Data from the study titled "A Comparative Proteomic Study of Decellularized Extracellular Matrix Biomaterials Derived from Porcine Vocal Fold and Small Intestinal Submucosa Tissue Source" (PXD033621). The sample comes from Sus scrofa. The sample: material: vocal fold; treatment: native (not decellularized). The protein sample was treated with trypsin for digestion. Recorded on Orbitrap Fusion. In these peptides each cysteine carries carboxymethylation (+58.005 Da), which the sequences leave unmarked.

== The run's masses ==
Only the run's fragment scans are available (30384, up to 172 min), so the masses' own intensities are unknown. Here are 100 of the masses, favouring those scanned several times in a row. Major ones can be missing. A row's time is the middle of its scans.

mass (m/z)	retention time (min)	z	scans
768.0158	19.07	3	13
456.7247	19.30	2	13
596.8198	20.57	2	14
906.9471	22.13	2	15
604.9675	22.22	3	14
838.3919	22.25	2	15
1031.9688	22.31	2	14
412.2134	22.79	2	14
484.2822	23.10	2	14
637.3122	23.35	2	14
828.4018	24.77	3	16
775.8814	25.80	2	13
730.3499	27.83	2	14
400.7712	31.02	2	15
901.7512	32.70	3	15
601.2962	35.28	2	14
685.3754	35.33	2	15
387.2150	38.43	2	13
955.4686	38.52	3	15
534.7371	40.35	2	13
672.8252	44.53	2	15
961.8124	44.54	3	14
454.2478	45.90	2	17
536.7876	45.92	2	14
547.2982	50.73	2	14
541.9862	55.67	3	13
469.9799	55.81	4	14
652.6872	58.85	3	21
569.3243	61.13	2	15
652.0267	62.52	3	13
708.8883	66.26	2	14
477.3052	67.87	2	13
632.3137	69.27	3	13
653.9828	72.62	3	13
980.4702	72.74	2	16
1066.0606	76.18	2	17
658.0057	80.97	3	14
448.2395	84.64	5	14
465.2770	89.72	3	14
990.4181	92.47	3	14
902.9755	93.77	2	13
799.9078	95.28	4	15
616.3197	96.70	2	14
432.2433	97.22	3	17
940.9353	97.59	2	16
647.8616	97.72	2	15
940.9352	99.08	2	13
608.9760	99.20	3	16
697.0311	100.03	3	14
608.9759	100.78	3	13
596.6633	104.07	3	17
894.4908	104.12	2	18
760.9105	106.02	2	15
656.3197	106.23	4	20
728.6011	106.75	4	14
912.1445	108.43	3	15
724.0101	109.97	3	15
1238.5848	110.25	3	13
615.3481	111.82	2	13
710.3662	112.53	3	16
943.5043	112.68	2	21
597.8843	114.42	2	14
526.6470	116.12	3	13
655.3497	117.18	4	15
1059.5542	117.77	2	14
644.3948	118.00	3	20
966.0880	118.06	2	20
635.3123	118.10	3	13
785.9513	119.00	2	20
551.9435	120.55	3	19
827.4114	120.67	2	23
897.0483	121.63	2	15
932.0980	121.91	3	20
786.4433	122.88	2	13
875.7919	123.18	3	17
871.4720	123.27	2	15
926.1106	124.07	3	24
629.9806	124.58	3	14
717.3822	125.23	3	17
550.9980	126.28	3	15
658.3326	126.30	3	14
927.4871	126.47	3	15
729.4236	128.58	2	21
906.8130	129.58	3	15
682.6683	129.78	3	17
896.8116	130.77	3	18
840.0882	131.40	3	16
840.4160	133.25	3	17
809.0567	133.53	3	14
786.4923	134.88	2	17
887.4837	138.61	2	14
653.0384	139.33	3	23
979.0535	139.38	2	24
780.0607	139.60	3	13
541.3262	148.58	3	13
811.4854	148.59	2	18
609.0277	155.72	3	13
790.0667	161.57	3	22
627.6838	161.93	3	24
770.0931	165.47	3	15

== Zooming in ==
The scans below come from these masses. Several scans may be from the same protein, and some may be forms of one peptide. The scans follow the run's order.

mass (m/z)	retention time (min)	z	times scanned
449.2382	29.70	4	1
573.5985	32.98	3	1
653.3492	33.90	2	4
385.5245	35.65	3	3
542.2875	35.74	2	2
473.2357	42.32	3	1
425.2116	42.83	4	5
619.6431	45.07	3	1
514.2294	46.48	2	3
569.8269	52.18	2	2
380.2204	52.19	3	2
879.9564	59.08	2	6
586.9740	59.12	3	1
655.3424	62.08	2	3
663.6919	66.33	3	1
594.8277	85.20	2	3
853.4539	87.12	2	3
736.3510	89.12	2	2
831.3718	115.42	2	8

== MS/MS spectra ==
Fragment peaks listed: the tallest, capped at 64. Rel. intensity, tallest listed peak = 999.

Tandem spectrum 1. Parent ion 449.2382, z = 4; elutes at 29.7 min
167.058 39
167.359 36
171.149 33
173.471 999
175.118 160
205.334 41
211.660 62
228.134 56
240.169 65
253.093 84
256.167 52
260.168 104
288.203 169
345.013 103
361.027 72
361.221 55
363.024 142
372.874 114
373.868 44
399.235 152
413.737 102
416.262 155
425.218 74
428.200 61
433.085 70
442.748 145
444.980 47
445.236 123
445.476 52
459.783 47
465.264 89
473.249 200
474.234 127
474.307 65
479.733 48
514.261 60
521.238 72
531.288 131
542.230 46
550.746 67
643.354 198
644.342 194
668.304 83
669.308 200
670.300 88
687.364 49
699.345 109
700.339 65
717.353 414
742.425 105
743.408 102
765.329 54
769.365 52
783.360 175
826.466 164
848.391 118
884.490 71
Peak assignments: 175.118 y1, 288.203 y2, 416.262 y3, 531.288 y4, 717.353 y6, 848.391 y7, 550.746 y9^2+, 769.365 y13^2+, 399.235 y3-NH3, 514.261 y4-NH3, 699.345 y6-H2O, 542.230 y9-NH3^2+, 240.169 b2-NH3, 465.264 b8-NH3^2+, 444.980 parent-NH3^4+
Call: KKPLNIDHMGEDQLR
Match probability: 99%
From: Troponin T, slow skeletal muscle (TNNT1, Q75ZZ6)

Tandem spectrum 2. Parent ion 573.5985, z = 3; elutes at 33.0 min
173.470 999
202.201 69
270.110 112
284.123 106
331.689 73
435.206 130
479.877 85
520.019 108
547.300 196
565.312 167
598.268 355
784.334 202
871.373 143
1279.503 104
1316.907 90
Peak assignments: 435.206 y3, 598.268 y4, 784.334 y6, 871.373 y7, 565.312 b5, 331.689 b6^2+, 547.300 b5-H2O
Call: LHQVSPADSGEYVCR
Match probability: 90%
From: Basement membrane-specific heparan sulfate proteoglycan core protein (A0A481BCW8)

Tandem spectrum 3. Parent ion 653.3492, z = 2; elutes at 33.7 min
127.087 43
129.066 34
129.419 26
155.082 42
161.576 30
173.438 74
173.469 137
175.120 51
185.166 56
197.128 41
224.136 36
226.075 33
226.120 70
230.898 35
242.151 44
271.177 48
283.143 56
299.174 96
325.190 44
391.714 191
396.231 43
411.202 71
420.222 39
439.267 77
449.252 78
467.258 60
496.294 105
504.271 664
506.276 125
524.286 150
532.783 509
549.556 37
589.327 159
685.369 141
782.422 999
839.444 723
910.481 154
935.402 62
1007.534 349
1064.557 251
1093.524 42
Peak assignments: 175.120 y1, 685.369 y7, 782.422 y8, 391.714 y8^2+, 839.444 y9, 420.222 y9^2+, 910.481 y10, 1007.534 y11, 504.271 y11^2+, 1064.557 y12, 532.783 y12^2+, 589.327 y13^2+, 129.066 b2, 242.151 b3, 299.174 b4, 396.231 b5, 524.286 b7, 271.177 y2-NH3, 449.252 b6-H2O, 506.276 b7-H2O, 496.294 a7, 127.087 GP-CO internal, 155.082 GP internal, 226.120 GPA internal, 283.143 GPAG internal
Call: GALGPAGPP(ox)GGP(ox)GLR
Match probability: 70%
Other possibilities: none of these, 30%
From: Collagen alpha-1(XIV) chain (A0A480NIR7), if the peptide is right

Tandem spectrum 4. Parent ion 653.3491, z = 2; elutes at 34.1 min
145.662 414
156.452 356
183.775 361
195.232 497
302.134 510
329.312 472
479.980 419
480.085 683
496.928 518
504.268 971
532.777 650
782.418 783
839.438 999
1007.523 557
Peak assignments: 782.418 y8, 839.438 y9, 1007.523 y11, 504.268 y11^2+, 532.777 y12^2+
Call: GALGPAGPP(ox)GGP(ox)GLR
Match probability: 35%
Other possibilities: none of these, 65%
From: Collagen alpha-1(XIV) chain (A0A480NIR7), if the peptide is right

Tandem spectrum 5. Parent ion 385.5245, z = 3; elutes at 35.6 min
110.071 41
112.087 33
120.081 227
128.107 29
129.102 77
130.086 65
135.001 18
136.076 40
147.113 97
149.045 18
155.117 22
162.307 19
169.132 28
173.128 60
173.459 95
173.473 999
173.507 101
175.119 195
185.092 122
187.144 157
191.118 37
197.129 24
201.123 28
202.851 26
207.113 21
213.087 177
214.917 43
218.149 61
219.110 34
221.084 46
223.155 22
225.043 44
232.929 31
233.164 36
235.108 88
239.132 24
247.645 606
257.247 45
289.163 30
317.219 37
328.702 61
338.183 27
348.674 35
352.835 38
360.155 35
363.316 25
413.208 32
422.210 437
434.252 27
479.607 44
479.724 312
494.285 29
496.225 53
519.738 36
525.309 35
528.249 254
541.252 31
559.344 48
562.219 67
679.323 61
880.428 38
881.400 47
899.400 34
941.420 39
Peak assignments: 175.119 y1, 494.285 y3, 247.645 y3^2+, 348.674 y5^2+, 422.210 y6^2+, 479.724 y7^2+, 528.249 y8^2+, 197.129 b2, 239.132 y3-NH3^2+, 679.323 y5-NH3, 413.208 y6-H2O^2+, 941.420 y7-NH3, 519.738 y8-NH3^2+, 169.132 a2, 185.092 PD-CO internal, 207.113 FS-CO internal, 213.087 PD internal, 235.108 FS internal, 360.155 PDF internal, 562.219 PDFSD internal, 112.087 Imm-R-NH3, 120.081 Imm-F, 136.076 Imm-Y
Call: VPDFSDYRR
Match probability: 99%
From: Ubiquinol-cytochrome c reductase, Rieske iron-sulfur polypeptide 1 (UQCRFS1, F1RNZ1)

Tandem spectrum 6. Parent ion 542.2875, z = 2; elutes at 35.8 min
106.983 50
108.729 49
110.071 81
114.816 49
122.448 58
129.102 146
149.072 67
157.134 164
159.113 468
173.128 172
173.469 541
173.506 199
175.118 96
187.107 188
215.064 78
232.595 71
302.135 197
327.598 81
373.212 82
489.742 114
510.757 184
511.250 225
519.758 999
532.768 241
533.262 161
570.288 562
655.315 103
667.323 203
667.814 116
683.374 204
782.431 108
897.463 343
Peak assignments: 570.288 y5, 683.374 y6, 782.431 y7, 897.463 y8, 187.107 b2, 302.135 b3, 129.102 y1-H2O, 159.113 a2
Call: SVDVIPDNPK
Match probability: 90%
From: F-actin-capping protein subunit beta (CAPZB, A0A5K1U188)

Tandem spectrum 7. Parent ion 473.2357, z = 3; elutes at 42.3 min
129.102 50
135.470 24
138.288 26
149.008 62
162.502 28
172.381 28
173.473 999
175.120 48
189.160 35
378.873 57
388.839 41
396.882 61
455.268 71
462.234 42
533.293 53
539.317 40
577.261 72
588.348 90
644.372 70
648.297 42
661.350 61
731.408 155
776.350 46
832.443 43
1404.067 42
Peak assignments: 175.120 y1, 462.234 y4, 577.261 y5, 648.297 y6, 776.350 y8
Call: AQSELLGAADEASR
Match probability: 90%
From: ATP synthase F(1) complex subunit delta, mitochondrial (A0A8D1ULM4)

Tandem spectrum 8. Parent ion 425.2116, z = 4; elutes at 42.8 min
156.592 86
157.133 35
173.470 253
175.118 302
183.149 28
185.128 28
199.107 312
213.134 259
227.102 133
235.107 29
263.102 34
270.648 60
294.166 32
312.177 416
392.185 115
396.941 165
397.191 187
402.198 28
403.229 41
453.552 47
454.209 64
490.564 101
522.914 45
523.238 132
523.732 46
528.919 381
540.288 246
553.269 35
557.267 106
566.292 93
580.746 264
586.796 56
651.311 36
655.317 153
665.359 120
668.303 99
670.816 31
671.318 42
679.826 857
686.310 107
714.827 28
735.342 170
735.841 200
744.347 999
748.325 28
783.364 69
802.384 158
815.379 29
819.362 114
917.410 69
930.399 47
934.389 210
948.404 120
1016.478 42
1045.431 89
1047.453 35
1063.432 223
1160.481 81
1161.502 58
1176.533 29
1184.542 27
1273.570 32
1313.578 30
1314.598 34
Peak assignments: 175.118 y1, 312.177 y2, 156.592 y2^2+, 213.134 y3^2+, 540.288 y4, 270.648 y4^2+, 655.317 y5, 802.384 y6, 917.410 y7, 1016.478 y8, 586.796 y9^2+, 651.311 y10^2+, 679.826 y11^2+, 453.552 y11^3+, 744.347 y12^2+, 528.919 y13^3+, 396.941 y13^4+, 1273.570 b11, 294.166 y2-H2O, 670.816 y11-H2O^2+, 671.318 y11-NH3^2+, 735.342 y12-H2O^2+, 183.149 a2, 199.107 PE-CO internal, 227.102 PE internal, 235.107 DF-CO internal, 263.102 DF internal, 397.191 y13^4+ isotope, 735.841 y12-H2O^2+ isotope
Call: IPEGERVDFDDIHR
Match probability: 99%
From: Troponin T, slow skeletal muscle (TNNT1, Q75ZZ6)

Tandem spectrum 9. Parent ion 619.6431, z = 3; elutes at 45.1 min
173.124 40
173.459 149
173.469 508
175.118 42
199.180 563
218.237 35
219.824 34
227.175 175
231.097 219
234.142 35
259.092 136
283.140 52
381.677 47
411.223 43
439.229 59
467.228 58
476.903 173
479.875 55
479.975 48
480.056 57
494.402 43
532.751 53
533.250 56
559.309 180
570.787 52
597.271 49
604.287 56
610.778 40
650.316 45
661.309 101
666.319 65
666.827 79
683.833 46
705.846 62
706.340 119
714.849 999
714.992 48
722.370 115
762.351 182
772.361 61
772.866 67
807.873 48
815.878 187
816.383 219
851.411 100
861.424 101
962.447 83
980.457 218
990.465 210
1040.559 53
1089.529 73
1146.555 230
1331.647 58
Peak assignments: 175.118 y1, 467.228 y3, 604.287 y4, 661.309 y5, 762.351 y6, 381.677 y6^2+, 861.424 y7, 990.465 y8, 1089.529 y9, 1146.555 y10, 1331.647 y12, 666.319 y12^2+, 714.849 y13^2+, 772.361 y14^2+, 815.878 y15^2+, 227.175 b2, 705.846 y13-H2O^2+, 706.340 y13-NH3^2+, 411.223 b4-H2O, 199.180 a2, 283.140 PGQ internal, 439.229 PGQGV internal, 772.866 y14^2+ isotope, 816.383 y15^2+ isotope
Call: LLSDPGQGVEVTGHYER
Match probability: 99%
From: Inter-alpha-trypsin inhibitor heavy chain H4 (ITIH4, P79263)

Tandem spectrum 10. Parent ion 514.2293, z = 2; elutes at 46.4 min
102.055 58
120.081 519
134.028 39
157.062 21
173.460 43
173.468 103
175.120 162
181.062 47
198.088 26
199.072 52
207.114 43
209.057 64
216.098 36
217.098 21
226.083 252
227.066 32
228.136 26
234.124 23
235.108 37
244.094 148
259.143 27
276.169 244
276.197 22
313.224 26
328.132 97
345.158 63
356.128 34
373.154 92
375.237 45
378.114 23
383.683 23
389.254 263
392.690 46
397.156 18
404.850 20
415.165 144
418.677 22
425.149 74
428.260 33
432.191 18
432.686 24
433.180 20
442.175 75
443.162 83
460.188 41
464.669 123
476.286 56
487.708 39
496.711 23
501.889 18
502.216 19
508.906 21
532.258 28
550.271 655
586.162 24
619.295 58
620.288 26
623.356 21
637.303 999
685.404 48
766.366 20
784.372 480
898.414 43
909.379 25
Peak assignments: 175.120 y1, 276.169 y2, 389.254 y3, 550.271 y4, 637.303 y5, 784.372 y6, 392.690 y6^2+, 898.414 y7, 244.094 b2, 259.143 y2-NH3, 532.258 y4-H2O, 619.295 y5-H2O, 766.366 y6-H2O, 383.683 y6-H2O^2+, 226.083 b2-H2O, 227.066 b2-NH3, 373.154 b3-H2O, 460.188 b4-H2O, 102.055 a1, 216.098 a2, 207.114 FS-CO internal, 217.098 FS-H2O internal, 235.108 FS internal, 120.081 Imm-F
Call: ENFSCLTR
Match probability: 99%
From: Malate dehydrogenase, cytoplasmic (MDH1, P11708)

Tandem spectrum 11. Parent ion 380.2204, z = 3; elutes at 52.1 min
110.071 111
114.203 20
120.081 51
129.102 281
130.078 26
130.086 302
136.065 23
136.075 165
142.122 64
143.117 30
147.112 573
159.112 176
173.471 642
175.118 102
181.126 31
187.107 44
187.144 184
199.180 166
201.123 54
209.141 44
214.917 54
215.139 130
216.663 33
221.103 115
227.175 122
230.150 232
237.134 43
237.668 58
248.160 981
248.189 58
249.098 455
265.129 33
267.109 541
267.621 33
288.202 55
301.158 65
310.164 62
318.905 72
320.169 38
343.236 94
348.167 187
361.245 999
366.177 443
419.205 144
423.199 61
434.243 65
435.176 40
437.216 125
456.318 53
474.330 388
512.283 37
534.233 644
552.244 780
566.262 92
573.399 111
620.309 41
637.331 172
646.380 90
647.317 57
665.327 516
Peak assignments: 147.112 y1, 248.160 y2, 361.245 y3, 181.126 y3^2+, 474.330 y4, 237.668 y4^2+, 267.109 b2, 366.177 b3, 437.216 b4, 552.244 b5, 665.327 b6, 129.102 y1-H2O, 130.086 y1-NH3, 230.150 y2-H2O, 343.236 y3-H2O, 456.318 y4-H2O, 249.098 b2-H2O, 348.167 b3-H2O, 419.205 b4-H2O, 534.233 b5-H2O, 267.621 b5-H2O^2+, 647.317 b6-H2O, 637.331 a6, 187.144 LT-CO internal, 199.180 LL-CO internal, 209.141 HV-CO internal, 215.139 LT internal, 227.175 LL internal, 237.134 HV internal, 423.199 HVAD internal, 110.071 Imm-H
Call: EHVADLLLTK
Match probability: 99%
From: Alpha-1-acid glycoprotein (A0A480W4S2)

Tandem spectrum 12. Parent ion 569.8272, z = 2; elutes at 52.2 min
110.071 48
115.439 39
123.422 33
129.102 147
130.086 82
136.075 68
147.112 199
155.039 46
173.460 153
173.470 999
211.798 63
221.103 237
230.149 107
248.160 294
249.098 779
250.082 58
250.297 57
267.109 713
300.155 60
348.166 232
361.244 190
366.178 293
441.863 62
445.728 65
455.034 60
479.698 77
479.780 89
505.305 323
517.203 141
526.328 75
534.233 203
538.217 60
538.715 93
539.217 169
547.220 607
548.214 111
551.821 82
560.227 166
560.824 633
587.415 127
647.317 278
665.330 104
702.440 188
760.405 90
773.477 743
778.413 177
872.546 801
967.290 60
Same neutral mass as scan 11, at another charge and at about the same time. The peaks in common include that scan's b2, b3, b6, y1, y2 and y3.
Peak assignments: 147.112 y1, 248.160 y2, 361.244 y3, 587.415 y5, 702.440 y6, 773.477 y7, 872.546 y8, 505.305 y9^2+, 267.109 b2, 366.178 b3, 665.330 b6, 778.413 b7, 129.102 y1-H2O, 130.086 y1-NH3, 230.149 y2-H2O, 249.098 b2-H2O, 348.166 b3-H2O, 534.233 b5-H2O, 647.317 b6-H2O, 760.405 b7-H2O, 560.824 parent-H2O^2+, 300.155 ADL internal, 110.071 Imm-H
Call: EHVADLLLTK
Match probability: 99%
From: Alpha-1-acid glycoprotein (A0A480W4S2)

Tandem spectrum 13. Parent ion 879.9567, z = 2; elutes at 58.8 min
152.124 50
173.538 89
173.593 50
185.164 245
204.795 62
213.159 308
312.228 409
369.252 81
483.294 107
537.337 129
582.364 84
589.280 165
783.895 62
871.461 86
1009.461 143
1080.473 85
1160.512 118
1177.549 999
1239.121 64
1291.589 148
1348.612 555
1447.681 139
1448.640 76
Peak assignments: 1009.461 y9, 1177.549 y11, 589.280 y11^2+, 1291.589 y12, 1348.612 y13, 1447.681 y14, 213.159 b2, 312.228 b3, 582.364 b6, 1160.512 y11-NH3, 185.164 a2, 369.252 IVVG internal
Call: VIVVGNPANTNCLTASK
Match probability: 90%
From: Malate dehydrogenase, cytoplasmic (MDH1, P11708)

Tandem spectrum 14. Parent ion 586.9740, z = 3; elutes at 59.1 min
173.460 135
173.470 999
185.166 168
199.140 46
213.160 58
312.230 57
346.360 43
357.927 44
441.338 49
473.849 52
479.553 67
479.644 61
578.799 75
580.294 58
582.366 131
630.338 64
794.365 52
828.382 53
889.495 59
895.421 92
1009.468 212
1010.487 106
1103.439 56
The same neutral mass as scan 13, in a different charge state and at about the same time. Shared peaks include that scan's b2, b3, b6 and y9.
Peak assignments: 794.365 y7, 895.421 y8, 1009.468 y9, 213.160 b2, 312.230 b3, 582.366 b6, 185.166 a2
Call: VIVVGNPANTNCLTASK
Match probability: 90%
From: Malate dehydrogenase, cytoplasmic (MDH1, P11708)

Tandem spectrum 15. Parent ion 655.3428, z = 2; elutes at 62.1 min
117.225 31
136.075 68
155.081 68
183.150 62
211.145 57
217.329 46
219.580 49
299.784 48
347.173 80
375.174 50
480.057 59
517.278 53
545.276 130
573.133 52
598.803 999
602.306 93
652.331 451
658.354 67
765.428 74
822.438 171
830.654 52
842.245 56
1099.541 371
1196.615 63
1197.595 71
Peak assignments: 652.331 y6, 765.428 y7, 822.438 y8, 1099.541 y11, 1196.615 y12, 598.803 y12^2+, 211.145 b2, 545.276 b6, 658.354 b7, 183.150 a2, 517.278 a6, 155.081 PG internal, 136.075 Imm-Y
Call: LPGGYGLPYSTGK
Match probability: 90%
From: Elastin (A0A480N1Y7)

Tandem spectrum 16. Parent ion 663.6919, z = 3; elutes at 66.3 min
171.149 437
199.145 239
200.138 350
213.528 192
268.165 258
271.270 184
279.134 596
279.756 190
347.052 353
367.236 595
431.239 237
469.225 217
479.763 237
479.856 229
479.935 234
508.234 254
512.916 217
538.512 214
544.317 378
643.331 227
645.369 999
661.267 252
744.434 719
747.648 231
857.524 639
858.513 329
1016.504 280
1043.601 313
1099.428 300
Peak assignments: 431.239 y3, 544.317 y4, 645.369 y5, 744.434 y6, 857.524 y7, 1043.601 y9, 199.145 b2, 268.165 b3-H2O, 171.149 a2
Call: VVSSSGTQEASVLVTIQQR
Match probability: 90%
From: Basement membrane-specific heparan sulfate proteoglycan core protein (A0A481BCW8)

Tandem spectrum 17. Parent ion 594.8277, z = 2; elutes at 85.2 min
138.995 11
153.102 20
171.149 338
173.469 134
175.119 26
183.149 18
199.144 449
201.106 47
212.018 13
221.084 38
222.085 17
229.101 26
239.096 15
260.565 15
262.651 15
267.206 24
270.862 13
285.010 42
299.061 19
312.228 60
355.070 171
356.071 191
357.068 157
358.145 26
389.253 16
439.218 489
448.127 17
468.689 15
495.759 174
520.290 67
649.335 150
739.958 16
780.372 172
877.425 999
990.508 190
Peak assignments: 175.119 y1, 389.253 y3, 520.290 y4, 649.335 y5, 780.372 y6, 877.425 y7, 439.218 y7^2+, 990.508 y8, 495.759 y8^2+, 199.144 b2, 312.228 b3, 171.149 a2, 201.106 PM-CO internal, 229.101 PM internal, 358.145 PME internal
Call: VVLPMEMTIR
Match probability: 99%
From: Cytochrome c oxidase subunit 2 (MT-CO2, P50667)

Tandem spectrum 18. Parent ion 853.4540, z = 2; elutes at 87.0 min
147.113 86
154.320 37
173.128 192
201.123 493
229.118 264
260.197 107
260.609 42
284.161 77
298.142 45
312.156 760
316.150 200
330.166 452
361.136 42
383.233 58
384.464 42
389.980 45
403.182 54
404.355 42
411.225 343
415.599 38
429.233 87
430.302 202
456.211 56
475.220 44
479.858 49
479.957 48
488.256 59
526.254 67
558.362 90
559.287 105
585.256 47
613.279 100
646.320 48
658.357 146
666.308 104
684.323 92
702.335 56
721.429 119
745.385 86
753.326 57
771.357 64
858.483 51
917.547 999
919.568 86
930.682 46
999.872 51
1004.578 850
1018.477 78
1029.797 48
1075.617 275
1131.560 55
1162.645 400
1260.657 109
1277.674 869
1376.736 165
Peak assignments: 147.113 y1, 260.197 y2, 430.302 y4, 558.362 y5, 721.429 y6, 917.547 y8, 1004.578 y9, 1075.617 y10, 1162.645 y11, 1277.674 y12, 1376.736 y13, 229.118 b2, 330.166 b3, 429.233 b4, 702.335 b7, 1260.657 y12-NH3, 312.156 b3-H2O, 411.225 b4-H2O, 526.254 b5-H2O, 613.279 b6-H2O, 684.323 b7-H2O, 771.357 b8-H2O, 201.123 a2, 284.161 SPV internal, 298.142 TVD-H2O internal, 316.150 TVD internal, 361.136 DSAS internal, 403.182 TVDS internal, 559.287 PVYQA internal, 658.357 PVYQAV internal
Call: DLTVDSASPVYQAVIK
Match probability: 99%
From: LIM domain binding 3 (A0A8D2C6K9)

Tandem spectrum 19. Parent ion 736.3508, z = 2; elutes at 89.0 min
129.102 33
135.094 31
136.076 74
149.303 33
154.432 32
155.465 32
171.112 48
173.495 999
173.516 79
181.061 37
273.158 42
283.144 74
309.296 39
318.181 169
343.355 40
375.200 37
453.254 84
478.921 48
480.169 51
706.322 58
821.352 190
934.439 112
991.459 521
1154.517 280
Peak assignments: 706.322 y6, 821.352 y7, 934.439 y8, 991.459 y9, 1154.517 y10, 171.112 b2, 318.181 b3, 129.102 y1-H2O, 136.076 Imm-Y
Call: LGFYGLDESDLDK
Match probability: 99%
From: 2-oxoglutarate dehydrogenase complex component E1 (OGDH, A0A286ZV48)

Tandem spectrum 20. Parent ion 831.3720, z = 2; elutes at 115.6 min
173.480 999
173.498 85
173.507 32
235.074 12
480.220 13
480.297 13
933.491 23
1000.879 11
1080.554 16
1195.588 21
Peak assignments: 933.491 y9, 1080.554 y10, 1195.588 y11, 235.074 a2
Call: TCGFDFTGALEDISK
Match probability: 60%
Other possibilities: none of these, 40%
From: Aspartate aminotransferase, mitochondrial (GOT2, P00506), if the peptide is right

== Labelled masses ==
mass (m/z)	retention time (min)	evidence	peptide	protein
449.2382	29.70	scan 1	KKPLNIDHMGEDQLR	TNNT1
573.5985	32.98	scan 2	LHQVSPADSGEYVCR	Basement membrane-specific heparan sulfate proteoglycan core protein (A0A481BCW8)
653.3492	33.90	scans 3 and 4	GALGPAGPP(ox)GGP(ox)GLR (uncertain)	Collagen alpha-1(XIV) chain (A0A480NIR7), if the peptide is right
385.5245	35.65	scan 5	VPDFSDYRR	UQCRFS1
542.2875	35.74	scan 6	SVDVIPDNPK	CAPZB
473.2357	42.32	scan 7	AQSELLGAADEASR	ATP synthase F(1) complex subunit delta, mitochondrial (A0A8D1ULM4)
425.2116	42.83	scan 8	IPEGERVDFDDIHR	TNNT1
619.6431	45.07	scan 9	LLSDPGQGVEVTGHYER	ITIH4
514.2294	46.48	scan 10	ENFSCLTR	MDH1
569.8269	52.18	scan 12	EHVADLLLTK	Alpha-1-acid glycoprotein (A0A480W4S2)
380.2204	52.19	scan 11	EHVADLLLTK	Alpha-1-acid glycoprotein (A0A480W4S2)
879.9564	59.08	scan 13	VIVVGNPANTNCLTASK	MDH1
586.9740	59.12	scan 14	VIVVGNPANTNCLTASK	MDH1
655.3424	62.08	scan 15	LPGGYGLPYSTGK	Elastin (A0A480N1Y7)
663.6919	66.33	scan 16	VVSSSGTQEASVLVTIQQR	Basement membrane-specific heparan sulfate proteoglycan core protein (A0A481BCW8)
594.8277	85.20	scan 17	VVLPMEMTIR	MT-CO2
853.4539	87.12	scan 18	DLTVDSASPVYQAVIK	LIM domain binding 3 (A0A8D2C6K9)
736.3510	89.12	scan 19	LGFYGLDESDLDK	OGDH
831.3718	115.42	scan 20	TCGFDFTGALEDISK (uncertain)	GOT2, if the peptide is right

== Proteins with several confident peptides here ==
- Scans 1 and 8: 2 peptides of Troponin T, slow skeletal muscle (TNNT1, Q75ZZ6). These scans cover residues 55-68 and 190-204 of its 262 residues.
- Scans 2 and 16: 2 peptides of Basement membrane-specific heparan sulfate proteoglycan core protein (A0A481BCW8). These scans cover residues 2214-2228 and 2518-2536 of its 4403 residues.
- Scans 10, 13 and 14: 2 peptides of Malate dehydrogenase, cytoplasmic (MDH1, P11708). These scans cover residues 126-142 and 150-157 of its 334 residues.